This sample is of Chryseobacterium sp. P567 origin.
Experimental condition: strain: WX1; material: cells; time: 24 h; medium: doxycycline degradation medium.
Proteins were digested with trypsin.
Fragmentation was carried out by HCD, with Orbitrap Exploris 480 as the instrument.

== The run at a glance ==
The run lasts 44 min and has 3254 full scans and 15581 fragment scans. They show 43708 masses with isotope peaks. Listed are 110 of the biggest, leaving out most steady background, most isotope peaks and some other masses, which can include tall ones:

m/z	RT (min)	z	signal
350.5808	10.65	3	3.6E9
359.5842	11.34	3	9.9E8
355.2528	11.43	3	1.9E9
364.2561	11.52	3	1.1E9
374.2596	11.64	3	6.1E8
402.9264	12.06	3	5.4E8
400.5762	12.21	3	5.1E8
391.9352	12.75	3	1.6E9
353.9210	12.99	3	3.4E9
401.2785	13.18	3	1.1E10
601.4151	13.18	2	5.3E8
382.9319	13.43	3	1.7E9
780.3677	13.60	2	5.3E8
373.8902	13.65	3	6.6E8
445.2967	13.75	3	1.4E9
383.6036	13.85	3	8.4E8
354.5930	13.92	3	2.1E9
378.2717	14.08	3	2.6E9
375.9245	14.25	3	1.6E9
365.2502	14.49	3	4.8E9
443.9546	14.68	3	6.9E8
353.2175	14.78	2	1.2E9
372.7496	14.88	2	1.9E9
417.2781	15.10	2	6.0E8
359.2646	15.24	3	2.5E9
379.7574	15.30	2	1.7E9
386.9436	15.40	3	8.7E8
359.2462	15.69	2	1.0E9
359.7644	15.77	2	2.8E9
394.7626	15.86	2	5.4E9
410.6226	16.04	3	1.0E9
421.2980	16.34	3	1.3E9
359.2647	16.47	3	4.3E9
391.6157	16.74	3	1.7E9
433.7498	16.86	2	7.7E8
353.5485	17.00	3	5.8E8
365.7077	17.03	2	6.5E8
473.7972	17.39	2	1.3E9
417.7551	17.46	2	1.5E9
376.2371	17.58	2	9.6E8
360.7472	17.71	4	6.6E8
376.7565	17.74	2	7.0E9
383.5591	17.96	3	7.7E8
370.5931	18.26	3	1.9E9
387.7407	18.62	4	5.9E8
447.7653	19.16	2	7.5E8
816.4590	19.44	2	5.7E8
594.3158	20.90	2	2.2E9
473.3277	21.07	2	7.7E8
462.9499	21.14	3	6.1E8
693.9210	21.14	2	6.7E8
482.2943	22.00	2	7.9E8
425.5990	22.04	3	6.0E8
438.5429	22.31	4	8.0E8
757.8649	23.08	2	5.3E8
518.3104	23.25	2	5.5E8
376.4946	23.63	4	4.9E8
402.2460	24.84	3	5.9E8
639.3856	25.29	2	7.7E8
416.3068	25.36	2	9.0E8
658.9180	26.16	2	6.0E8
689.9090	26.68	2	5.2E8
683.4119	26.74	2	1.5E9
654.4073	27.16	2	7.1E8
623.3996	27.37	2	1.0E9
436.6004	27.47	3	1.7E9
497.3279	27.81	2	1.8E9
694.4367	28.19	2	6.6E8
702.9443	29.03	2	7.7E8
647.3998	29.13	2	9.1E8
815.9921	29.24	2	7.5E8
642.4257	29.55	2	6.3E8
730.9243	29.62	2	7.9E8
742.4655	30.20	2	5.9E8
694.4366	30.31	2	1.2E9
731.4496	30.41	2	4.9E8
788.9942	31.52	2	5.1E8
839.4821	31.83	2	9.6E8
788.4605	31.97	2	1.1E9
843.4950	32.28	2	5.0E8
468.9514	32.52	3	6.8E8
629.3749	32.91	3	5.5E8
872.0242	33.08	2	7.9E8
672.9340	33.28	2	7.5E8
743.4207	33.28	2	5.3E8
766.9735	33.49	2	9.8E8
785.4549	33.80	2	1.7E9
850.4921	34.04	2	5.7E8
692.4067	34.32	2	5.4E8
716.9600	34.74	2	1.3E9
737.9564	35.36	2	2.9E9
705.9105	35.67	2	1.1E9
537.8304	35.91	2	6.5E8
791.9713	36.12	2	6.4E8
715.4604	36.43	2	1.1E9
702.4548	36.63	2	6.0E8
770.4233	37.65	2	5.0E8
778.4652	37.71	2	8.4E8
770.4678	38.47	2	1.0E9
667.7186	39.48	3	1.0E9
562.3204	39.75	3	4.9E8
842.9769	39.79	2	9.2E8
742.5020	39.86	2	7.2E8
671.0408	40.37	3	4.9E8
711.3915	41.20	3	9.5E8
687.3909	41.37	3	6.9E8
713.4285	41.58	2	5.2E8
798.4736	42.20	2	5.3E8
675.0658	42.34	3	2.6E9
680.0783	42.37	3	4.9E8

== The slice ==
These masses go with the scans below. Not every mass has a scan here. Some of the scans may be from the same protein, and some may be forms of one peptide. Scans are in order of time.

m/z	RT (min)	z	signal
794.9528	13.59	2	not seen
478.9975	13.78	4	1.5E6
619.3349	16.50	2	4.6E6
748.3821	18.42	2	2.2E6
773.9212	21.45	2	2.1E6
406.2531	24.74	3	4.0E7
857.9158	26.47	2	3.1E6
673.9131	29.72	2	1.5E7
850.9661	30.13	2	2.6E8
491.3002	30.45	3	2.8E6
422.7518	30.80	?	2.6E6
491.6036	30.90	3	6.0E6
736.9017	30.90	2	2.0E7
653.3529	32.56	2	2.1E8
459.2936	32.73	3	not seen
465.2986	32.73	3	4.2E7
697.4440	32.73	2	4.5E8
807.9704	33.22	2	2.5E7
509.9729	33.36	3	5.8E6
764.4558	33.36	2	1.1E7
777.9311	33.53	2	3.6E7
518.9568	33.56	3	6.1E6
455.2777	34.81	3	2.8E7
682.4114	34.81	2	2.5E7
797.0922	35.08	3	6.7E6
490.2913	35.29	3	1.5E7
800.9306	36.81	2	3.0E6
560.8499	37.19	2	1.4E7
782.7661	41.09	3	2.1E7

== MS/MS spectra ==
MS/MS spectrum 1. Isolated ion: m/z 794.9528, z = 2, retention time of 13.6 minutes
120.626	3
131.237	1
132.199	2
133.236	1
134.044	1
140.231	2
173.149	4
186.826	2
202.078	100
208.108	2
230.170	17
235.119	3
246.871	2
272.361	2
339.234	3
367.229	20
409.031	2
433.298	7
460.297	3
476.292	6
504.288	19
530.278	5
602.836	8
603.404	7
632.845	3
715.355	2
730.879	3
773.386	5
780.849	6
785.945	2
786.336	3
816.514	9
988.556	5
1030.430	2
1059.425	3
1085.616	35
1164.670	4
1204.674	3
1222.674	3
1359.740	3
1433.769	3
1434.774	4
Fragment ions:
mz,ion
433.298,y(2) +GK[TMT6plex]
603.404,y(4) +GI
816.514,y(6) +NV
988.556,y(8) +GD
1085.616,y(9) +P
1222.674,y(10) +H
367.229,b(1) +[TMT6plex]-H
504.288,b(2) +H
773.386,b(5) +PGD
1204.674,y(10)-H2O
602.836,y(10)-H2O++
339.234,a(1)
476.292,a(2)
785.945,parent-H2O++
235.119,int(HP)
230.170,tag ion
What it could be: {"[TMT6plex]-HHPGDNVGIGK[TMT6plex]": 0.99}
Protein: Large ribosomal subunit protein bL27 (rpmA, A0A411DP88, Chryseobacterium indologenes)

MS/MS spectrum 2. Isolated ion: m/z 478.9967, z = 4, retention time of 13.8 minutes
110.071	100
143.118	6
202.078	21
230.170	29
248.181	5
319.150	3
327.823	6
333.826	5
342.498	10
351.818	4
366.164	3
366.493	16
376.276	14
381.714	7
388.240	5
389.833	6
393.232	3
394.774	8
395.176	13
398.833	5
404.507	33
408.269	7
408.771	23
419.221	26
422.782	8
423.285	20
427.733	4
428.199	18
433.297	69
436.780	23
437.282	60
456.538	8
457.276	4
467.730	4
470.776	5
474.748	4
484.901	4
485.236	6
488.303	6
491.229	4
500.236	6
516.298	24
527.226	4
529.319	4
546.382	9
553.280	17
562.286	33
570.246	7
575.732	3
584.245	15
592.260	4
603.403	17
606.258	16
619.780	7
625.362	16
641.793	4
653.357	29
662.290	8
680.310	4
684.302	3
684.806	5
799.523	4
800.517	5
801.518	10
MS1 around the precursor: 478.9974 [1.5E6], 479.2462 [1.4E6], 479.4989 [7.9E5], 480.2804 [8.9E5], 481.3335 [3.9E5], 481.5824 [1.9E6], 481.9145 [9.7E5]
Fragment ions:
mz,ion
376.276,y(1) +K[TMT6plex]
433.297,y(2) +G
546.382,y(3) +I
603.403,y(4) +G
562.286,y(9)++
388.240,b(2) +[TMT6plex]-GT
516.298,b(3) +Q
653.357,b(4) +H
366.493,b(8)+++
606.258,b(9)++ +N
404.507,b(9)+++
684.302,b(11)++ +VG
456.538,b(11)+++
553.280,y(9)-H2O++
488.303,a(3)
625.362,a(4)
500.236,int(QHHP)
110.071,immonium H
230.170,tag ion
684.806,b(11)++ isotope
What it could be: {"[TMT6plex]-GTQHHPGDNVGIGK[TMT6plex], carrying a calcium ion in place of two protons (+37.947 Da) at an undetermined site": 0.90}
Protein: Large ribosomal subunit protein bL27 (rpmA, A0A411DP88, Chryseobacterium indologenes)

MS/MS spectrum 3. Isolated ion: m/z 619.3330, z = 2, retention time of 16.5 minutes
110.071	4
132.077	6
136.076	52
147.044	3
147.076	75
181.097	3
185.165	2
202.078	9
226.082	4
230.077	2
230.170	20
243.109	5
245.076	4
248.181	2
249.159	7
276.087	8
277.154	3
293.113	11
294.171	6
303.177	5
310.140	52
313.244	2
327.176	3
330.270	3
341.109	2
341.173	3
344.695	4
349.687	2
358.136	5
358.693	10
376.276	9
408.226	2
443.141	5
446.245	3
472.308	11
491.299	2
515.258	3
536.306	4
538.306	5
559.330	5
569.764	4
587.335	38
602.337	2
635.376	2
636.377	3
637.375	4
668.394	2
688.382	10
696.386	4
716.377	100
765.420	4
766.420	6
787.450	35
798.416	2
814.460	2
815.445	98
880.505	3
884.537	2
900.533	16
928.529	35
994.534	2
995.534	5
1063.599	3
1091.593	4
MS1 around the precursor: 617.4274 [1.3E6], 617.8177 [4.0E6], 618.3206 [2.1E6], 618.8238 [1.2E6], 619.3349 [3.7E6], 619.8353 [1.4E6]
Fragment ions:
mz,ion
147.076,y(1) +Q
310.140,y(2) +Y
472.308,b(2) +K[TMT6plex]N
587.335,b(3) +D
716.377,b(4) +E
358.693,b(4)++
815.445,b(5) +V
408.226,b(5)++
928.529,b(6) +I
1091.593,b(7) +Y
293.113,y(2)-NH3
349.687,b(4)-H2O++
798.416,b(5)-NH3
330.270,a(1)
688.382,a(4)
787.450,a(5)
900.533,a(6)
1063.599,a(7)
230.077,int(ND)
245.076,int(DE)
249.159,int(IY-CO)
277.154,int(IY)
136.076,immonium Y
230.170,tag ion
What it could be: {"K[TMT6plex]NDEVIYQ": 0.70}
Protein: Uncharacterized protein (EU348_03080, A0A411DII8, Chryseobacterium indologenes), if the peptide is right

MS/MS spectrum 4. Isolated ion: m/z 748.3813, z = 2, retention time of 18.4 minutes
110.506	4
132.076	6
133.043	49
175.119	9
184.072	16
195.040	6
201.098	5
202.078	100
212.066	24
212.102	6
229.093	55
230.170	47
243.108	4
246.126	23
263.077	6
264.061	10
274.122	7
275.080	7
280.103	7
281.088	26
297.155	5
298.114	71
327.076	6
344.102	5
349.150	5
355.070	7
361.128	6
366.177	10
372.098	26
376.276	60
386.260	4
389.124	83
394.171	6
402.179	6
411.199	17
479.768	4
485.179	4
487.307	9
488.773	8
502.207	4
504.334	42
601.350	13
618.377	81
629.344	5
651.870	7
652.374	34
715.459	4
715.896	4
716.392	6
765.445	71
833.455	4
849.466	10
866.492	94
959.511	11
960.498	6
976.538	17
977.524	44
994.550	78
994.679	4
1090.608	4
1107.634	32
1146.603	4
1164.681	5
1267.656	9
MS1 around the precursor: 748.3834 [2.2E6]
Fragment ions:
mz,ion
376.276,y(1) +K[TMT6plex]
504.334,y(2) +Q
618.377,y(3) +N
765.445,y(4) +F
866.492,y(5) +T
994.550,y(6) +Q
1107.634,y(7) +I
1267.656,y(8) +C[Carbamidomethyl]
229.093,b(2) +NN
389.124,b(3) +C[Carbamidomethyl]
502.207,b(4) +I
487.307,y(2)-NH3
601.350,y(3)-NH3
849.466,y(5)-NH3
976.538,y(6)-H2O
977.524,y(6)-NH3
488.773,y(6)-H2O++
1090.608,y(7)-NH3
212.066,b(2)-NH3
372.098,b(3)-NH3
485.179,b(4)-NH3
201.098,a(2)
361.128,a(3)
243.108,int(NQ)
246.126,int(C[Carbamidomethyl]I-CO)
274.122,int(C[Carbamidomethyl]I)
275.080,int(NC[Carbamidomethyl])
402.179,int(C[Carbamidomethyl]IQ)
133.043,immonium C(cam)
230.170,tag ion
What it could be: {"NNC[Carbamidomethyl]IQTFNQK[TMT6plex]": 0.99}
Protein: Uncharacterized protein (EU348_03080, A0A411DII8, Chryseobacterium indologenes)

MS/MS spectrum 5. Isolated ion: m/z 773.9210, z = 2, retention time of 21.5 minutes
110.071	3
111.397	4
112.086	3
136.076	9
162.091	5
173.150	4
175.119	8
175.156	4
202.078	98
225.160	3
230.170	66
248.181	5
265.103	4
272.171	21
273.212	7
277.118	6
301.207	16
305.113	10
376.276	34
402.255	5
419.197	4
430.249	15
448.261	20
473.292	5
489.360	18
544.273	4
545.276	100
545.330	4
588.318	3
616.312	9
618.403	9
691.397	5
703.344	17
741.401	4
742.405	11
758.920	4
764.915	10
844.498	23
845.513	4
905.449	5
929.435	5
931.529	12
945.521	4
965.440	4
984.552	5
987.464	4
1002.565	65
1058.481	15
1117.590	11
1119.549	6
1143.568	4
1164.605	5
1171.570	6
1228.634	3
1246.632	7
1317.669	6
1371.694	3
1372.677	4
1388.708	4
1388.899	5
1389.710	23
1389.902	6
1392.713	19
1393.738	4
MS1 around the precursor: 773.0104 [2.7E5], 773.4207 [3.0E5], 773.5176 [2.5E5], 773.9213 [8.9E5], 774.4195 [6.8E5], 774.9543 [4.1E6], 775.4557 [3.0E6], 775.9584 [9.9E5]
Fragment ions:
mz,ion
376.276,y(1) +K[TMT6plex]
489.360,y(2) +L
618.403,y(3) +E
844.498,y(5) +PE
931.529,y(6) +S
1002.565,y(7) +A
1117.590,y(8) +N[Deamidated]
1246.632,y(9) +E
301.207,b(1) +[TMT6plex]-A
430.249,b(2) +E
545.276,b(3) +N[Deamidated]
616.312,b(4) +A
703.344,b(5) +S
929.435,b(7) +PE
1058.481,b(8) +E
1171.570,b(9) +L
984.552,y(7)-H2O
1228.634,y(9)-H2O
273.212,a(1)
402.255,a(2)
588.318,a(4)
1143.568,a(9)
764.915,parent-H2O++
230.170,tag ion
What it could be: {"[TMT6plex]-AEN[Deamidated]ASPEELK[TMT6plex]": 0.99}
Protein: (4Fe-4S)-binding protein (EU348_15310, A0A411DQ67, Chryseobacterium indologenes)

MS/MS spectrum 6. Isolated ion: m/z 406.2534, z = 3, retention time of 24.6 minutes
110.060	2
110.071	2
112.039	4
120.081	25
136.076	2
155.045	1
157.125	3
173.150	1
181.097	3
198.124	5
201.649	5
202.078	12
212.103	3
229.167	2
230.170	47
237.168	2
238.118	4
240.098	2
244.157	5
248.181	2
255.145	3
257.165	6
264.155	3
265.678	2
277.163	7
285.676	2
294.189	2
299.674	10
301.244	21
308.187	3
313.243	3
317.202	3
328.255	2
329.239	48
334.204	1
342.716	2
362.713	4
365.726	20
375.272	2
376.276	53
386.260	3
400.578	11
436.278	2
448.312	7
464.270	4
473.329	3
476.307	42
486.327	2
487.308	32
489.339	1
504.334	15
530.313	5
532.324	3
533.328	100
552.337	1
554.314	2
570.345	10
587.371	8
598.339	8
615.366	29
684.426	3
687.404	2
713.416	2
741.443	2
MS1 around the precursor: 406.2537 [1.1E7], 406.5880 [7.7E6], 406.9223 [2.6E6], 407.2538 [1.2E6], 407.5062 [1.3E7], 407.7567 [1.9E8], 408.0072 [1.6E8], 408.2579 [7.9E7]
Fragment ions:
mz,ion
376.276,y(1) +K[TMT6plex]
504.334,y(2) +Q
587.371,y(3) +T[Dehydrated]
294.189,y(3)++
684.426,y(4) +P
342.716,y(4)++
741.443,y(5) +G
329.239,b(1) +[TMT6plex]-V
476.307,b(2) +F
533.328,b(3) +G
713.416,b(5) +PT[Dehydrated]
486.327,y(2)-H2O
487.308,y(2)-NH3
244.157,y(2)-NH3++
570.345,y(3)-NH3
285.676,y(3)-NH3++
334.204,y(4)-NH3++
362.713,y(5)-NH3++
301.244,a(1)
448.312,a(2)
400.578,parent-NH3+++
181.097,int(PT[Dehydrated])
212.103,int(T[Dehydrated]Q)
238.118,int(GPT[Dehydrated])
120.081,immonium F
230.170,tag ion
What it could be: {"[TMT6plex]-VFGPT[Dehydrated]QK[TMT6plex]": 0.90}
Protein: Phosphoribosylamine--glycine ligase (purD, A0A411DLZ5, Chryseobacterium indologenes)

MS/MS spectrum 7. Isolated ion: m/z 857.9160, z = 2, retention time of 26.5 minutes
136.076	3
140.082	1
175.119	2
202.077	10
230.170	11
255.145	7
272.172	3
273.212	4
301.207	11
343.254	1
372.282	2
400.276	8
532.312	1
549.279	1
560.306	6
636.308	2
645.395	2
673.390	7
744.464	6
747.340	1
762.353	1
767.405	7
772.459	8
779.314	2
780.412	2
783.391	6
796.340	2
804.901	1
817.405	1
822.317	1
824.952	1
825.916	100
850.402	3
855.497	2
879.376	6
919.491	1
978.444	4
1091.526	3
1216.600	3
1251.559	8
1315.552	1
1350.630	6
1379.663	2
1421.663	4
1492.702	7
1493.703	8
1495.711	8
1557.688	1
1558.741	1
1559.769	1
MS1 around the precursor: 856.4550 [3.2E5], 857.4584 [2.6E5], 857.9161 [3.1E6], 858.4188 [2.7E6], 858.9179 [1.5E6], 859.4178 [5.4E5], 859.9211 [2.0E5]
Fragment ions:
mz,ion
175.119,y(1) +R
272.172,y(2) +P
549.279,y(5) +GGY
636.308,y(6) +S
796.340,y(7) +C[Carbamidomethyl]
1315.552,y(11)
301.207,b(1) +[TMT6plex]-A
400.276,b(2) +V
560.306,b(3) +C[Carbamidomethyl]
673.390,b(4) +L
772.459,b(5) +V
919.491,b(6) +M[Oxidation]
255.145,y(2)-NH3
779.314,y(7)-NH3
879.376,y(8)-CH4SO
978.444,y(9)-CH4SO
1091.526,y(10)-CH4SO
1251.559,y(11)-CH4SO
1350.630,y(12)-CH4SO
855.497,b(6)-CH4SO
1216.600,b(10)-CH4SO
1379.663,b(11)-CH4SO
273.212,a(1)
372.282,a(2)
532.312,a(3)
645.395,a(4)
744.464,a(5)
825.916,parent-CH4SO++
136.076,immonium Y
230.170,tag ion
What it could be: {"[TMT6plex]-AVC[Carbamidomethyl]LVM[Oxidation]C[Carbamidomethyl]SGGYPR": 0.99}
Protein: Phosphoribosylamine--glycine ligase (purD, A0A411DLZ5, Chryseobacterium indologenes)

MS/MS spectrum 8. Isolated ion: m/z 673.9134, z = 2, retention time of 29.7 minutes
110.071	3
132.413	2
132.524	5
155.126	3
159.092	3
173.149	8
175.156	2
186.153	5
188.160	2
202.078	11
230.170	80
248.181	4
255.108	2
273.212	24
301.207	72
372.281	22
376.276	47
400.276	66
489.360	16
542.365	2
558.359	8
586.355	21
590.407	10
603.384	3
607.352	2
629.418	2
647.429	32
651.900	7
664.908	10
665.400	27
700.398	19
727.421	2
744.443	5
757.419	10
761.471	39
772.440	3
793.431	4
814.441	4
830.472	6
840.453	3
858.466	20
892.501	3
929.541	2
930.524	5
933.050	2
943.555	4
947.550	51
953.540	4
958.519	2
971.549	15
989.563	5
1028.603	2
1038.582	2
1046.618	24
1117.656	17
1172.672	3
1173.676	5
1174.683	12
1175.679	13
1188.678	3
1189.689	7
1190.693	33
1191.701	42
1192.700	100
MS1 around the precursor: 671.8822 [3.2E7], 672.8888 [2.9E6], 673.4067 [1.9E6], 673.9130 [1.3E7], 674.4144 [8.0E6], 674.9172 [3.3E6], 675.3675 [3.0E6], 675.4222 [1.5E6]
Fragment ions:
mz,ion
376.276,y(1) +K[TMT6plex]
489.360,y(2) +I
590.407,y(3) +T
647.429,y(4) +G
761.471,y(5) +N
947.550,y(6) +W
1046.618,y(7) +V
301.207,b(1) +[TMT6plex]-A
400.276,b(2) +V
586.355,b(3) +W
700.398,b(4) +N
757.419,b(5) +G
858.466,b(6) +T
971.549,b(7) +I
629.418,y(4)-H2O
744.443,y(5)-NH3
929.541,y(6)-H2O
930.524,y(6)-NH3
1028.603,y(7)-H2O
840.453,b(6)-H2O
953.540,b(7)-H2O
273.212,a(1)
372.281,a(2)
558.359,a(3)
830.472,a(6)
943.555,a(7)
664.908,parent-H2O++
665.400,parent-NH3++
159.092,immonium W
230.170,tag ion
What it could be: {"[TMT6plex]-AVWNGTIK[TMT6plex]": 0.99}
Protein: OsmC family peroxiredoxin (EU348_17860, A0A411DRE4, Chryseobacterium indologenes)

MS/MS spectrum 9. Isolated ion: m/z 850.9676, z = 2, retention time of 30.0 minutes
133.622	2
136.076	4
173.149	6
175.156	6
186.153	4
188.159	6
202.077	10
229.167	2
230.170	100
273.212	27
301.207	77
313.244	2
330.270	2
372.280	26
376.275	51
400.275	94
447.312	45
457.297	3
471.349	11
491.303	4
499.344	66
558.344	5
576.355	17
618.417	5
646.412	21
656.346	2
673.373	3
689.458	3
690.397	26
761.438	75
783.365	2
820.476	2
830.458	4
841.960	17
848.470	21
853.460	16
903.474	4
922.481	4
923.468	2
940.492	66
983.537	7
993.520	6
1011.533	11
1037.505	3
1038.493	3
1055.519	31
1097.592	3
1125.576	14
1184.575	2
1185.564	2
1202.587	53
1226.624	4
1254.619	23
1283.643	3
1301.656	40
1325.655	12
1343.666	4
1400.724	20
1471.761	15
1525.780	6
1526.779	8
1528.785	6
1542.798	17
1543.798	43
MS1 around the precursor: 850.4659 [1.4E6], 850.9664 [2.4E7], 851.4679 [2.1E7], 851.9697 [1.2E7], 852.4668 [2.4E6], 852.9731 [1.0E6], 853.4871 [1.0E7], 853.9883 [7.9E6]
Fragment ions:
mz,ion
376.275,y(1) +K[TMT6plex]
447.312,y(2) +A
576.355,y(3) +E
690.397,y(4) +N
853.460,y(5) +Y
940.492,y(6) +S
1055.519,y(7) +D
1202.587,y(8) +F
1301.656,y(9) +V
1400.724,y(10) +V
301.207,b(1) +[TMT6plex]-A
400.275,b(2) +V
499.344,b(3) +V
646.412,b(4) +F
761.438,b(5) +D
848.470,b(6) +S
1011.533,b(7) +Y
1125.576,b(8) +N
1254.619,b(9) +E
1325.655,b(10) +A
558.344,y(3)-H2O
673.373,y(4)-NH3
922.481,y(6)-H2O
923.468,y(6)-NH3
1037.505,y(7)-H2O
1038.493,y(7)-NH3
1184.575,y(8)-H2O
1185.564,y(8)-NH3
1283.643,y(9)-H2O
830.458,b(6)-H2O
993.520,b(7)-H2O
273.212,a(1)
372.280,a(2)
471.349,a(3)
618.417,a(4)
820.476,a(6)
983.537,a(7)
1226.624,a(9)
841.960,parent-H2O++
136.076,immonium Y
230.170,tag ion
What it could be: {"[TMT6plex]-AVVFDSYNEAK[TMT6plex]": 0.99}
Protein: a variant or close relative of Phosphoribosylamine--glycine ligase (purD, A0A411DLZ5, Chryseobacterium indologenes)

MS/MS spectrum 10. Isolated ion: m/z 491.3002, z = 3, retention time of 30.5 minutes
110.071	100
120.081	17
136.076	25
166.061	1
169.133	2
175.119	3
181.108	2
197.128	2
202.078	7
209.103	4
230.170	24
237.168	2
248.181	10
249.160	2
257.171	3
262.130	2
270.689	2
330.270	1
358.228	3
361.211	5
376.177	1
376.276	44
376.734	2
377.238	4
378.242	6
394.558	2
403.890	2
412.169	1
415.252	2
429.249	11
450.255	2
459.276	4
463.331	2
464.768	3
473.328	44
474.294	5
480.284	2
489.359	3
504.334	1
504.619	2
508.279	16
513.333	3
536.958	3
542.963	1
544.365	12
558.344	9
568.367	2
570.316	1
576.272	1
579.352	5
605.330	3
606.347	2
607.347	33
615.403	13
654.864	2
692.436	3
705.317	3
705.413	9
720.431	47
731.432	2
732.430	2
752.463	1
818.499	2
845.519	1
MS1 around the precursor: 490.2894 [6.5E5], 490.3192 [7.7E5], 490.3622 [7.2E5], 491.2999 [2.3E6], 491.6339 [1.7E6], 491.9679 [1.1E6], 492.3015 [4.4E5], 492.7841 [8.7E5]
Fragment ions:
mz,ion
376.276,y(1) +K[TMT6plex]
473.328,y(2) +P
237.168,y(2)++
544.365,y(3) +A
615.403,y(4) +A
752.463,y(5) +H
376.734,y(5)++
361.211,b(1) +[TMT6plex]-M
508.279,b(2) +F
607.347,b(3) +V
720.431,b(4) +L
429.249,b(5)++ +H
464.768,b(6)++ +A
474.294,y(7)-NH3++
480.284,a(2)
579.352,a(3)
692.436,a(4)
181.108,int(HA-CO)
209.103,int(HA)
110.071,immonium H
120.081,immonium F
230.170,tag ion
What it could be: {"[TMT6plex]-MFVLHAAPK[TMT6plex]": 0.99}
Protein: Permuted papain-like amidase enzyme, YaeF/YiiX, C92 family (EU348_05770, A0A411DTZ0, Chryseobacterium indologenes)

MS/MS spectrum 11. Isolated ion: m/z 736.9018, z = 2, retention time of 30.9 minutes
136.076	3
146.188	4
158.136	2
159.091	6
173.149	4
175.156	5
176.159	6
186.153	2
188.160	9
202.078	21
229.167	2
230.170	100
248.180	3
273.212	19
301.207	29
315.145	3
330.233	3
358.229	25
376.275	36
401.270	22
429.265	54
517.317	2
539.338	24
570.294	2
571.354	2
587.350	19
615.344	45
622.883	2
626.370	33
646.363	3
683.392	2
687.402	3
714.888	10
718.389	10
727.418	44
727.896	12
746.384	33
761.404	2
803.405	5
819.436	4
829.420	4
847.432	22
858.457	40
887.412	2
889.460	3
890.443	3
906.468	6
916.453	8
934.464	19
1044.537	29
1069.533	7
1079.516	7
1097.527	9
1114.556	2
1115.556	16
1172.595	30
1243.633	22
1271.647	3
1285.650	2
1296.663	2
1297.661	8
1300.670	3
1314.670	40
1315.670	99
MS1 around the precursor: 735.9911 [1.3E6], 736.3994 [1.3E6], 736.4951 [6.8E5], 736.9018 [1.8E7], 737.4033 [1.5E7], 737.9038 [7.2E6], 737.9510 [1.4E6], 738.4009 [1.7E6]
Fragment ions:
mz,ion
376.275,y(1) +K[TMT6plex]
539.338,y(2) +Y
626.370,y(3) +S
727.418,y(4) +T
858.457,y(5) +M
1044.537,y(6) +W
1172.595,y(8) +GA
301.207,b(1) +[TMT6plex]-A
358.229,b(2) +G
429.265,b(3) +A
615.344,b(4) +W
746.384,b(5) +M
847.432,b(6) +T
934.464,b(7) +S
1097.527,b(8) +Y
829.420,b(6)-H2O
916.453,b(7)-H2O
1079.516,b(8)-H2O
273.212,a(1)
330.233,a(2)
401.270,a(3)
587.350,a(4)
718.389,a(5)
819.436,a(6)
906.468,a(7)
1069.533,a(8)
727.896,parent-H2O++
315.145,int(GAW)
136.076,immonium Y
159.091,immonium W
230.170,tag ion
What it could be: {"[TMT6plex]-AGAWMTSYK[TMT6plex]": 0.99}
Protein: oligopeptidase A (EU348_05325, A0A411DJW3, Chryseobacterium indologenes)

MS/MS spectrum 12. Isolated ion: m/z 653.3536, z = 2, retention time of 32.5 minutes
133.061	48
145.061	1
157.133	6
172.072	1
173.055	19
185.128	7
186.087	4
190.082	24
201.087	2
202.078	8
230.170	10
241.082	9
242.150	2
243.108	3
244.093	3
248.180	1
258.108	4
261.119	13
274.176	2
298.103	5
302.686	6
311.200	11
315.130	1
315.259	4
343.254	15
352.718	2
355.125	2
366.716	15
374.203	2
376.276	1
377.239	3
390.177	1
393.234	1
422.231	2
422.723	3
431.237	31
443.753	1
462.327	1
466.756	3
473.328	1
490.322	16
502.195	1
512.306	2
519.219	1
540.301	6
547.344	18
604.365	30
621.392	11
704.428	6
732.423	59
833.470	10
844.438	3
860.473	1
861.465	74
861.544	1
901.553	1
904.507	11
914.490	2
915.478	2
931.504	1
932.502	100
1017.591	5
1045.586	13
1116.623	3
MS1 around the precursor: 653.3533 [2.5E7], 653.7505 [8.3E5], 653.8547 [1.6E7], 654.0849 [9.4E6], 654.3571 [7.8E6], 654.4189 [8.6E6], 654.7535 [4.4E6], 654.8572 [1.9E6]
Fragment ions:
mz,ion
133.061,y(1) +N
190.082,y(2) +G
261.119,y(3) +A
374.203,y(4) +I
343.254,b(1) +[TMT6plex]-I
490.322,b(2) +F
547.344,b(3) +G
604.365,b(4) +G
732.423,b(5) +Q
861.465,b(6) +E
932.502,b(7) +A
1045.586,b(8) +I
1116.623,b(9) +A
172.072,y(2)-H2O
173.055,y(2)-NH3
243.108,y(3)-H2O
244.093,y(3)-NH3
844.438,b(6)-NH3
914.490,b(7)-H2O
915.478,b(7)-NH3
315.259,a(1)
462.327,a(2)
704.428,a(5)
833.470,a(6)
904.507,a(7)
1017.591,a(8)
157.133,int(AI-CO)
185.128,int(AI)
186.087,int(GQ)
201.087,int(EA)
242.150,int(IAG)
258.108,int(QE)
315.130,int(GQE)
390.177,int(FGGQ)
230.170,tag ion
What it could be: {"[TMT6plex]-IFGGQEAIAGN": 0.99}
Protein: Large ribosomal subunit protein bL27 (rpmA, A0A411DP88, Chryseobacterium indologenes)

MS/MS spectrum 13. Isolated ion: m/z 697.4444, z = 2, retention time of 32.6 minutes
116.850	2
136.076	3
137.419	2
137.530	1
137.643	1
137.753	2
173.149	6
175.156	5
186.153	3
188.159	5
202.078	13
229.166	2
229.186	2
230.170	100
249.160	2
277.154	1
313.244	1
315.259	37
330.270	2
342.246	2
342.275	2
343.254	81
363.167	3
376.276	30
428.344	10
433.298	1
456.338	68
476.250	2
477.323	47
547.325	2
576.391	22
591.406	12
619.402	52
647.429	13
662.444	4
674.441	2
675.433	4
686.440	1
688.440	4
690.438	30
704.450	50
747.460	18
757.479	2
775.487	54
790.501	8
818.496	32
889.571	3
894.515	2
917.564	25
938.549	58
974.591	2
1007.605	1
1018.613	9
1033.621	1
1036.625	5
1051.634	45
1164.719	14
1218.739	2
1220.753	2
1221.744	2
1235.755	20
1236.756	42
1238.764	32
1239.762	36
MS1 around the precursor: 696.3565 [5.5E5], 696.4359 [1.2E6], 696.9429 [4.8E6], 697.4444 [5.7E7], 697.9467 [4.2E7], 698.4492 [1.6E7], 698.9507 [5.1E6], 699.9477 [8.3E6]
Fragment ions:
mz,ion
376.276,y(1) +K[TMT6plex]
477.323,y(2) +T
576.391,y(3) +V
647.429,y(4) +A
704.450,y(5) +G
775.487,y(6) +A
938.549,y(7) +Y
1051.634,y(8) +L
343.254,b(1) +[TMT6plex]-L
456.338,b(2) +L
619.402,b(3) +Y
690.438,b(4) +A
747.460,b(5) +G
818.496,b(6) +A
917.564,b(7) +V
1018.613,b(8) +T
686.440,y(5)-H2O
757.479,y(6)-H2O
1033.621,y(8)-H2O
315.259,a(1)
428.344,a(2)
591.406,a(3)
662.444,a(4)
790.501,a(6)
889.571,a(7)
688.440,parent-H2O++
249.160,int(LY-CO)
277.154,int(LY)
363.167,int(YAGA)
136.076,immonium Y
230.170,tag ion
What it could be: {"[TMT6plex]-LLYAGAVTK[TMT6plex]": 0.99}
Protein: Phosphoribosylamine--glycine ligase (purD, A0A411DLZ5, Chryseobacterium indologenes)

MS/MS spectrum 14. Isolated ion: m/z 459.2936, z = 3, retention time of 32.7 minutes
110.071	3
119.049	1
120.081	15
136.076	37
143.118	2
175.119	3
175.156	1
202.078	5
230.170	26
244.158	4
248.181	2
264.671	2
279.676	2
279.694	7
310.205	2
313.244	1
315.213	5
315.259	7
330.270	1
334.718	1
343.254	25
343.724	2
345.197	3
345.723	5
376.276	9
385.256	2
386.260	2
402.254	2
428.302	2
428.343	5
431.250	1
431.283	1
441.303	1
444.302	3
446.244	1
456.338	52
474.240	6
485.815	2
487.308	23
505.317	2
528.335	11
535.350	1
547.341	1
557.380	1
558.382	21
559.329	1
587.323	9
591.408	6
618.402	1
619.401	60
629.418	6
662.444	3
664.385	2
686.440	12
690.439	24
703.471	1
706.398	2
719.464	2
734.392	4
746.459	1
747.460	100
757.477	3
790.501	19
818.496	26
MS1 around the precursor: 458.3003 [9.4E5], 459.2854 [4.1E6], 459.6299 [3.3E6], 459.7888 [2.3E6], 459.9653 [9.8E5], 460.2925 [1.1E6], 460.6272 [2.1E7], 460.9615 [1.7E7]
Against scan 13, this peptide measures about 18.02 Da lighter. The peaks in common include scan 13's b(1), b(2), b(3), b(4), b(5), b(6) and y(1). Moved by the same mass: scan 13's y(3) to 558.382, y(4) to 629.418, y(5) to 686.440, y(6) to 757.477.
Fragment ions:
mz,ion
376.276,y(1) +K[TMT6plex]
558.382,y(3) +VT[Dehydrated]
279.694,y(3)++
629.418,y(4) +A
315.213,y(4)++
686.440,y(5) +G
343.724,y(5)++
757.477,y(6) +A
343.254,b(1) +[TMT6plex]-L
456.338,b(2) +L
619.401,b(3) +Y
690.439,b(4) +A
747.460,b(5) +G
818.496,b(6) +A
441.303,y(2)-H2O
334.718,y(5)-H2O++
315.259,a(1)
428.343,a(2)
591.408,a(3)
662.444,a(4)
719.464,a(5)
790.501,a(6)
136.076,immonium Y
230.170,tag ion
What it could be: {"[TMT6plex]-LLYAGAVT[Dehydrated]K[TMT6plex]": 0.90}
Protein: Phosphoribosylamine--glycine ligase (purD, A0A411DLZ5, Chryseobacterium indologenes)

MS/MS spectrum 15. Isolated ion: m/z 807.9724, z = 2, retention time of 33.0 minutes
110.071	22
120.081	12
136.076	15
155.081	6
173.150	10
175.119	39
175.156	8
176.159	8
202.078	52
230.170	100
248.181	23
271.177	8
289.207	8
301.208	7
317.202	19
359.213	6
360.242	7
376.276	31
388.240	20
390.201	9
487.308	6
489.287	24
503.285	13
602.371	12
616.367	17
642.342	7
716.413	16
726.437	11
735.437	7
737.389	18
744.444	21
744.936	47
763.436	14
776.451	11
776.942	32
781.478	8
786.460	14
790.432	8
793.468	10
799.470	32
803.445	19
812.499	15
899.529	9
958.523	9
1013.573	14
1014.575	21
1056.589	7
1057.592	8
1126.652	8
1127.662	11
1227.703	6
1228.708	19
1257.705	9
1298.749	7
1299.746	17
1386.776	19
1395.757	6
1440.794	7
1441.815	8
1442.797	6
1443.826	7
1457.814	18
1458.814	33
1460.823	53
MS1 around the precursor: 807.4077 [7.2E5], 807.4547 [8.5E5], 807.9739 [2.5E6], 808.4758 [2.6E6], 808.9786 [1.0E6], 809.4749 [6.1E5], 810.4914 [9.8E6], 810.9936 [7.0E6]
Fragment ions:
mz,ion
175.119,y(1) +R
812.499,y(8)
899.529,y(9) +S
1013.573,y(10) +N
1126.652,y(11) +I
1227.703,y(12) +T
1298.749,y(13) +A
317.202,b(1) +[TMT6plex]-S
388.240,b(2) +A
489.287,b(3) +T
602.371,b(4) +I
716.413,b(5) +N
803.445,b(6) +S
1056.589,b(9) +PGV
271.177,y(2)-NH3
289.207,a(1)
360.242,a(2)
230.170,tag ion
1057.592,b(9) isotope
1127.662,y(11) isotope
What it could be: {"[TMT6plex]-SATINSPGVLSALR": 0.99}
Protein: SusD/RagB family nutrient-binding outer membrane lipoprotein (AOB46_06795, A0A0N0ZWQ4, Chryseobacterium indologenes)

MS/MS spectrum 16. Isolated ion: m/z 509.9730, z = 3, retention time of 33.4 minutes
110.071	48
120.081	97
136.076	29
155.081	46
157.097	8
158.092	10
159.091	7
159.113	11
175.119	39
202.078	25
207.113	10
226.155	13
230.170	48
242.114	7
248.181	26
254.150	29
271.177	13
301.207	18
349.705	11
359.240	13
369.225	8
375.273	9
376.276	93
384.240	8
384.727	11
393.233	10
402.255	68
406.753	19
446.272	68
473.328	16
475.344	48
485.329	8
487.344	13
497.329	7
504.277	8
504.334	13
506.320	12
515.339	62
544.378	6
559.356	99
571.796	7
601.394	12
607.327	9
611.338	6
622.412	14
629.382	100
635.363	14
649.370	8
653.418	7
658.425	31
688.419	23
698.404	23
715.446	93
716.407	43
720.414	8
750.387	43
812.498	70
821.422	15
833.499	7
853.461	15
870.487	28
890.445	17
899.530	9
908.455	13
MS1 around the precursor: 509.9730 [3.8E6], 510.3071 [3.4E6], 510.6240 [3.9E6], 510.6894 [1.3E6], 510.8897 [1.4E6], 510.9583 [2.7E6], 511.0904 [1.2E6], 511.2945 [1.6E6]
Against scan 15, this peptide measures about 87.03 Da lighter. The peaks in common include that scan's y(1), y(8) and y(9). Moved by the same mass: that scan's b(2) to 301.207 (b(1) here), b(3) to 402.255 (b(2) here), b(4) to 515.339 (b(3) here), b(5) to 629.382 (b(4) here), b(6) to 716.407 (b(5) here).
Fragment ions:
mz,ion
175.119,y(1) +R
359.240,y(3) +AL
446.272,y(4) +S
559.356,y(5) +L
658.425,y(6) +V
715.446,y(7) +G
812.498,y(8) +P
406.753,y(8)++
899.530,y(9) +S
301.207,b(1) +[TMT6plex]-A
402.255,b(2) +T
515.339,b(3) +I
629.382,b(4) +N
716.407,b(5) +S
870.487,b(7) +PG
158.092,y(1)-NH3
271.177,y(2)-NH3
384.240,b(2)-H2O
497.329,b(3)-H2O
698.404,b(5)-H2O
853.461,b(7)-NH3
487.344,a(3)
688.419,a(5)
155.081,int(PG)
157.097,int(GV)
242.114,int(SPG)
254.150,int(PGV)
230.170,tag ion
What it could be: {"[TMT6plex]-ATINSPGVLSALR": 0.99}
Protein: SusD/RagB family nutrient-binding outer membrane lipoprotein (AOB46_06795, A0A0N0ZWQ4, Chryseobacterium indologenes)

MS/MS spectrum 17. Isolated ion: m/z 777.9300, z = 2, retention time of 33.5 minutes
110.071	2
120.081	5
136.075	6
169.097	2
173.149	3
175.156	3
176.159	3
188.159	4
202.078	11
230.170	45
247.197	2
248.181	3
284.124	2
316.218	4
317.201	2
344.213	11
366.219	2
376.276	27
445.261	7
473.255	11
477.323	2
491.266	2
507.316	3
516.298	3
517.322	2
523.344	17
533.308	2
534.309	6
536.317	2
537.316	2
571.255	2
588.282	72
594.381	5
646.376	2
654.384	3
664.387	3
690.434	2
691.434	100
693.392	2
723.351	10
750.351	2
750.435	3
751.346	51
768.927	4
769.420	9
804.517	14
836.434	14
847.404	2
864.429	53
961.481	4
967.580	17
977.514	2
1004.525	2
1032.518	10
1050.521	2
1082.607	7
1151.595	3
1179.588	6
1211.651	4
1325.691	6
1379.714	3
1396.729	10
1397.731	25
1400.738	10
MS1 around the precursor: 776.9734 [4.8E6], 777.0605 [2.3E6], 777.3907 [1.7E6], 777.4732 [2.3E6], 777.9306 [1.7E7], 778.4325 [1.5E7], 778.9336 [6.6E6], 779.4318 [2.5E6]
Fragment ions:
mz,ion
376.276,y(1) +K[TMT6plex]
523.344,y(2) +F
594.381,y(3) +A
691.434,y(4) +P
804.517,y(5) +L
967.580,y(6) +Y
1082.607,y(7) +D
1211.651,y(8) +E
344.213,b(1) +[TMT6plex]-N
473.255,b(2) +E
588.282,b(3) +D
751.346,b(4) +Y
864.429,b(5) +L
961.481,b(6) +P
1032.518,b(7) +A
1179.588,b(8) +F
571.255,b(3)-NH3
847.404,b(5)-NH3
316.218,a(1)
445.261,a(2)
723.351,a(4)
836.434,a(5)
1004.525,a(7)
1151.595,a(8)
768.927,parent-H2O++
769.420,parent-NH3++
169.097,int(PA)
120.081,immonium F
136.075,immonium Y
230.170,tag ion
What it could be: {"[TMT6plex]-NEDYLPAFK[TMT6plex]": 0.99}
Protein: oligopeptidase A (EU348_05325, A0A411DJW3, Chryseobacterium indologenes)

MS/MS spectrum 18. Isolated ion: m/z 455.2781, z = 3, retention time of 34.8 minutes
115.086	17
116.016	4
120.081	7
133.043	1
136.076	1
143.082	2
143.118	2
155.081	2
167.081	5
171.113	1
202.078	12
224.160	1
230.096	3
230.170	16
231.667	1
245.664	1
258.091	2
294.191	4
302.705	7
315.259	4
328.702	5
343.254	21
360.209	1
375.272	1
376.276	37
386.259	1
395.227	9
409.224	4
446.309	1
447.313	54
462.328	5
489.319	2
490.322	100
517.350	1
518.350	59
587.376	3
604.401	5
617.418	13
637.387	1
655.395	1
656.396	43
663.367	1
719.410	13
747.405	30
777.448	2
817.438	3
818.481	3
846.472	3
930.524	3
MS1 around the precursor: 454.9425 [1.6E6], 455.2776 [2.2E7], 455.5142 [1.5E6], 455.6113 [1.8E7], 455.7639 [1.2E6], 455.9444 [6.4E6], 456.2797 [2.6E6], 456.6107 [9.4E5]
Fragment ions:
mz,ion
376.276,y(1) +K[TMT6plex]
447.313,y(2) +A
224.160,y(2)++
518.350,y(3) +A
617.418,y(4) +V
777.448,y(5) +C[Carbamidomethyl]
343.254,b(1) +[TMT6plex]-L
490.322,b(2) +F
587.376,b(3) +P
747.405,b(4) +C[Carbamidomethyl]
846.472,b(5) +V
315.259,a(1)
462.328,a(2)
719.410,a(4)
818.481,a(5)
115.086,int(AA-CO)
143.082,int(AA)
143.118,int(VA-CO)
171.113,int(VA)
230.096,int(PC[Carbamidomethyl]-CO)
258.091,int(PC[Carbamidomethyl])
120.081,immonium F
133.043,immonium C(cam)
230.170,tag ion
What it could be: {"[TMT6plex]-LFPC[Carbamidomethyl]VAAK[TMT6plex]": 0.99}
Protein: Phosphoribosylamine--glycine ligase (purD, A0A411DLZ5, Chryseobacterium indologenes)

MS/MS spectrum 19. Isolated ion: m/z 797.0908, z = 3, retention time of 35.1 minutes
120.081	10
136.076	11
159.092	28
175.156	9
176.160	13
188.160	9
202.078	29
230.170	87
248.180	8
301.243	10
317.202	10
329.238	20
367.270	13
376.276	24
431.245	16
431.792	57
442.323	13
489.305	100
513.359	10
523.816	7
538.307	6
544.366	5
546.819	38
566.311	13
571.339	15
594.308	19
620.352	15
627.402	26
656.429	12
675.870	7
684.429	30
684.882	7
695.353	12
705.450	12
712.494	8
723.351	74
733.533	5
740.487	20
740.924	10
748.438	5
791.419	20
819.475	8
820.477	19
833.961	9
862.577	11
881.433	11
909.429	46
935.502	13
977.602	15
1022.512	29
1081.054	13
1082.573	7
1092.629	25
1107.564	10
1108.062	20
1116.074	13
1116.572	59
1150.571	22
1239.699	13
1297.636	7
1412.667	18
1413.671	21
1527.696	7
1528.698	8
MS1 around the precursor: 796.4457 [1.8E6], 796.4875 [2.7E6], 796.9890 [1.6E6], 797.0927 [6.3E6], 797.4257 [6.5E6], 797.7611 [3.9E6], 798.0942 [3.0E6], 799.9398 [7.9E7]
Fragment ions:
mz,ion
376.276,y(1) +K[TMT6plex]
733.533,y(2) +K[TMT6plex]
367.270,y(2)++
862.577,y(3) +E
431.792,y(3)++
977.602,y(4) +D
489.305,y(4)++
1092.629,y(5) +N[Deamidated]
546.819,y(5)++
1239.699,y(6) +F
620.352,y(6)++
740.924,y(8)++ +LQ
833.961,y(9)++ +W
317.202,b(1) +[TMT6plex]-S
431.245,b(2) +N
594.308,b(3) +Y
723.351,b(4) +E
909.429,b(5) +W
1022.512,b(6) +L
1150.571,b(7) +Q
1297.636,b(8) +F
1412.667,b(9) +N[Deamidated]
1527.696,b(10) +D
538.307,y(5)-NH3++
675.870,y(7)-NH3++
566.311,a(3)
695.353,a(4)
881.433,a(5)
791.419,parent-NH3+++
120.081,immonium F
136.076,immonium Y
159.092,immonium W
230.170,tag ion
1413.671,b(9) isotope
1528.698,b(10) isotope
What it could be: {"[TMT6plex]-SNYEWLQFN[Deamidated]DEK[TMT6plex]K[TMT6plex]": 0.99}
Protein: Small ribosomal subunit protein uS4 (rpsD, A0A411DNE1, Chryseobacterium indologenes)

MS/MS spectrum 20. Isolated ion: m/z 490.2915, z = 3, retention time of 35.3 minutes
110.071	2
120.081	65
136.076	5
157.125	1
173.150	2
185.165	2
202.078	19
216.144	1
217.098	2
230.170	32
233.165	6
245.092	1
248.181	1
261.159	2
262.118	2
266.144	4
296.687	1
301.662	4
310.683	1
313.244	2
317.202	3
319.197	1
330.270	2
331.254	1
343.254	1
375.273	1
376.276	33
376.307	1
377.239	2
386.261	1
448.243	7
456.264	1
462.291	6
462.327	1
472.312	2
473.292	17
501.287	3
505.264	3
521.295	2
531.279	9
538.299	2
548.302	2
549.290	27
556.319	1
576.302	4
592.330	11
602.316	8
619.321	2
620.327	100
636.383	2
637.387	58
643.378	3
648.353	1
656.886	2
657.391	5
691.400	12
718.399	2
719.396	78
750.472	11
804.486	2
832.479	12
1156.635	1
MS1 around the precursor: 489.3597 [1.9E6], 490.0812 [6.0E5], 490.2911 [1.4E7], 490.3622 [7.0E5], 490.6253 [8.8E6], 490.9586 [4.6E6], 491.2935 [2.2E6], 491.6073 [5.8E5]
Fragment ions:
mz,ion
376.276,y(1) +K[TMT6plex]
637.387,y(3) +FN
319.197,y(3)++
750.472,y(4) +I
317.202,b(1) +[TMT6plex]-S
448.243,b(2) +M
549.290,b(3) +T
620.327,b(4) +A
719.396,b(5) +V
832.479,b(6) +I
472.312,y(2)-H2O
473.292,y(2)-NH3
310.683,y(3)-NH3++
531.279,b(3)-H2O
602.316,b(4)-H2O
521.295,a(3)
592.330,a(4)
691.400,a(5)
804.486,a(6)
233.165,int(IF-CO)
261.159,int(IF)
262.118,int(FN)
120.081,immonium F
230.170,tag ion
What it could be: {"[TMT6plex]-SMTAVIFNK[TMT6plex]": 0.99}
Protein: Uncharacterized protein (EU348_03080, A0A411DII8, Chryseobacterium indologenes)

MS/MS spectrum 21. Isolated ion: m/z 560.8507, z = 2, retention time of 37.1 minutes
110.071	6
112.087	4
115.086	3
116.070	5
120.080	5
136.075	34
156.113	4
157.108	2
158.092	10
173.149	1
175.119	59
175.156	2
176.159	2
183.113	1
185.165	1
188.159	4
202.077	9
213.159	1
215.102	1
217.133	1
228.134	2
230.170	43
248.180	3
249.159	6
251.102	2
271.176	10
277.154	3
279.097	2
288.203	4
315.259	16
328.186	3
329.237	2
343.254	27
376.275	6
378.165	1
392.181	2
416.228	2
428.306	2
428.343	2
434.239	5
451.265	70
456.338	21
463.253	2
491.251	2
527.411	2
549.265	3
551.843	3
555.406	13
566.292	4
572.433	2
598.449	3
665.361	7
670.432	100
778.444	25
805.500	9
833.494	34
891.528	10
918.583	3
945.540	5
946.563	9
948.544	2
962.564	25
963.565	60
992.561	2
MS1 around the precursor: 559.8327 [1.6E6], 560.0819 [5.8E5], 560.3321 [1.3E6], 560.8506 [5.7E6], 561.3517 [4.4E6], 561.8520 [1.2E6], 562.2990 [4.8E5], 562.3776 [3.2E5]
Fragment ions:
mz,ion
175.119,y(1) +R
288.203,y(2) +L
451.265,y(3) +Y
566.292,y(4) +D
665.361,y(5) +V
778.444,y(6) +L
343.254,b(1) +[TMT6plex]-I
456.338,b(2) +L
555.406,b(3) +V
670.432,b(4) +D
833.494,b(5) +Y
157.108,y(1)-H2O
158.092,y(1)-NH3
271.176,y(2)-NH3
434.239,y(3)-NH3
549.265,y(4)-NH3
315.259,a(1)
428.343,a(2)
527.411,a(3)
805.500,a(5)
551.843,parent-H2O++
185.165,int(LV-CO)
213.159,int(LV)
215.102,int(VD)
249.159,int(YL-CO)
251.102,int(DY-CO)
277.154,int(YL)
279.097,int(DY)
328.186,int(LVD)
378.165,int(VDY)
392.181,int(DYL)
491.251,int(LVDY)
112.087,immonium R-NH3
136.075,immonium Y
230.170,tag ion
What it could be: {"[TMT6plex]-ILVDYLR": 0.99}
Protein: a variant or close relative of Protein-L-isoaspartate O-methyltransferase (EG352_06140, A0AAD0YR69, Chryseobacterium indologenes)

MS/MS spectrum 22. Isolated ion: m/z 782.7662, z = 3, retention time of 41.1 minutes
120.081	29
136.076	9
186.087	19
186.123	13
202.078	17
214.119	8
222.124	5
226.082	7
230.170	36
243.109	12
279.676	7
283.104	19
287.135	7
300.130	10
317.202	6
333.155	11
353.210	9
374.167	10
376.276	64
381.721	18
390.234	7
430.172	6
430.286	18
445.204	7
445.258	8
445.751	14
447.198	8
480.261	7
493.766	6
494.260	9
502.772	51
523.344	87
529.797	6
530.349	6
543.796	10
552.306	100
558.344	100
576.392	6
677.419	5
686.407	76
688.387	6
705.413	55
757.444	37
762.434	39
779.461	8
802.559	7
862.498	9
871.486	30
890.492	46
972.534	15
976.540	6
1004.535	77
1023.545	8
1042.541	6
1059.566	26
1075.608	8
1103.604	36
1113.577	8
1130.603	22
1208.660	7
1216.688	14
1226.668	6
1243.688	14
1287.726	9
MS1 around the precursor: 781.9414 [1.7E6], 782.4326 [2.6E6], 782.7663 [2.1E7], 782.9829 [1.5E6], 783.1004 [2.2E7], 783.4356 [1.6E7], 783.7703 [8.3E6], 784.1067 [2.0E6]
Fragment ions:
mz,ion
376.276,y(1) +K[TMT6plex]
523.344,y(2) +F
686.407,y(3) +Y
757.444,y(4) +A
871.486,y(5) +N
972.534,y(6) +T
1059.566,y(7) +S
1130.603,y(8) +A
1243.688,y(9) +L
317.202,b(1) +[TMT6plex]-S
430.286,b(2) +L
558.344,b(3) +Q
705.413,b(4) +F
762.434,b(5) +G
890.492,b(6) +Q
1004.535,b(7) +N
1103.604,b(8) +V
1216.688,b(9) +L
1287.726,b(10) +A
1042.541,y(7)-NH3
1113.577,y(8)-NH3
1226.668,y(9)-NH3
688.387,b(4)-NH3
530.349,a(3)
677.419,a(4)
862.498,a(6)
976.540,a(7)
1075.608,a(8)
186.087,int(GQ)
186.123,int(NV-CO)
214.119,int(NV)
243.109,int(QN)
287.135,int(TNA)
300.130,int(GQN)
333.155,int(QFG)
374.167,int(ASTN)
447.198,int(FGQN)
120.081,immonium F
136.076,immonium Y
230.170,tag ion
What it could be: {"[TMT6plex]-SLQFGQNVLASTNAYFK[TMT6plex]": 0.99}
Protein: oligopeptidase A (EU348_05325, A0A411DJW3, Chryseobacterium indologenes)

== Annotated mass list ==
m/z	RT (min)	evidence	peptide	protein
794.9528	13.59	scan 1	[TMT6plex]-HHPGDNVGIGK[TMT6plex]	rpmA
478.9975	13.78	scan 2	[TMT6plex]-GTQHHPGDNVGIGK[TMT6plex] plus a calcium ion in place of two protons (+37.947 Da), site not determined	rpmA
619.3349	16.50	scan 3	K[TMT6plex]NDEVIYQ (uncertain)	Uncharacterized protein (A0A411DII8), if the peptide is right
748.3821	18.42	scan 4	NNC[Carbamidomethyl]IQTFNQK[TMT6plex]	Uncharacterized protein (A0A411DII8)
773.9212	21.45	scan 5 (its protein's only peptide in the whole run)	[TMT6plex]-AEN[Deamidated]ASPEELK[TMT6plex]	(4Fe-4S)-binding protein (A0A411DQ67) (rests on one peptide)
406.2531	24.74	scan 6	[TMT6plex]-VFGPT[Dehydrated]QK[TMT6plex]	purD
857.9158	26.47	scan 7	[TMT6plex]-AVC[Carbamidomethyl]LVM[Oxidation]C[Carbamidomethyl]SGGYPR	purD
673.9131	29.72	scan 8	[TMT6plex]-AVWNGTIK[TMT6plex]	OsmC family peroxiredoxin (A0A411DRE4)
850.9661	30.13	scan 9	[TMT6plex]-AVVFDSYNEAK[TMT6plex]	a variant or close relative of purD
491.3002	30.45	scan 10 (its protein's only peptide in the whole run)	[TMT6plex]-MFVLHAAPK[TMT6plex]	Permuted papain-like amidase enzyme, YaeF/YiiX, C92 family (A0A411DTZ0) (rests on one peptide)
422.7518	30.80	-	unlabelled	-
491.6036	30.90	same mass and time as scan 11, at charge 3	[TMT6plex]-AGAWMTSYK[TMT6plex]	oligopeptidase A (A0A411DJW3)
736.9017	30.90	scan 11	[TMT6plex]-AGAWMTSYK[TMT6plex]	oligopeptidase A (A0A411DJW3)
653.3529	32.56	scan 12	[TMT6plex]-IFGGQEAIAGN	rpmA
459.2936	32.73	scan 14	[TMT6plex]-LLYAGAVT[Dehydrated]K[TMT6plex]	purD
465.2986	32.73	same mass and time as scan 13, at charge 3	[TMT6plex]-LLYAGAVTK[TMT6plex]	purD
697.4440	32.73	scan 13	[TMT6plex]-LLYAGAVTK[TMT6plex]	purD
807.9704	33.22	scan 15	[TMT6plex]-SATINSPGVLSALR	SusD/RagB family nutrient-binding outer membrane lipoprotein (A0A0N0ZWQ4)
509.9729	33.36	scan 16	[TMT6plex]-ATINSPGVLSALR	SusD/RagB family nutrient-binding outer membrane lipoprotein (A0A0N0ZWQ4)
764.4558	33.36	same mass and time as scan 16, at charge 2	[TMT6plex]-ATINSPGVLSALR	SusD/RagB family nutrient-binding outer membrane lipoprotein (A0A0N0ZWQ4)
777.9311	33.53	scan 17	[TMT6plex]-NEDYLPAFK[TMT6plex]	oligopeptidase A (A0A411DJW3)
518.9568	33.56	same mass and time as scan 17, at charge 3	[TMT6plex]-NEDYLPAFK[TMT6plex]	oligopeptidase A (A0A411DJW3)
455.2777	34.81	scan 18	[TMT6plex]-LFPC[Carbamidomethyl]VAAK[TMT6plex]	purD
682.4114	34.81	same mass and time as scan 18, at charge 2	[TMT6plex]-LFPC[Carbamidomethyl]VAAK[TMT6plex]	purD
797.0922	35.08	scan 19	[TMT6plex]-SNYEWLQFN[Deamidated]DEK[TMT6plex]K[TMT6plex]	rpsD
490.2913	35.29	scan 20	[TMT6plex]-SMTAVIFNK[TMT6plex]	Uncharacterized protein (A0A411DII8)
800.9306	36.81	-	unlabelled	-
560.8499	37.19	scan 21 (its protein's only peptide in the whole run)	[TMT6plex]-ILVDYLR	a variant or close relative of Protein-L-isoaspartate O-methyltransferase (A0AAD0YR69) (rests on one peptide)
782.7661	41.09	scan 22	[TMT6plex]-SLQFGQNVLASTNAYFK[TMT6plex]	oligopeptidase A (A0A411DJW3)

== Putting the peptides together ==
- Scans 1, 2 and 12: 3 peptides of Large ribosomal subunit protein bL27 (rpmA, A0A411DP88, Chryseobacterium indologenes). These scans cover residues 25-35 and 42-55 of its 85 residues.
- Scans 4 and 20: 2 peptides of Uncharacterized protein (EU348_03080, A0A411DII8, Chryseobacterium indologenes). These scans cover residues 47-56 and 70-78 of its 136 residues. Scan 3 may belong here too.
- Scans 6, 7, 9, 13, 14 and 18: 5 peptides of Phosphoribosylamine--glycine ligase (purD, A0A411DLZ5, Chryseobacterium indologenes) or of its close relatives.
- Scans 11, 17 and 22: 3 peptides of oligopeptidase A (EU348_05325, A0A411DJW3, Chryseobacterium indologenes). These scans cover residues 22-30, 166-182 and 416-424 of its 672 residues.
- Scans 15 and 16: 2 peptides of SusD/RagB family nutrient-binding outer membrane lipoprotein (AOB46_06795, A0A0N0ZWQ4, Chryseobacterium indologenes). These scans cover residues 102-115 of its 486 residues.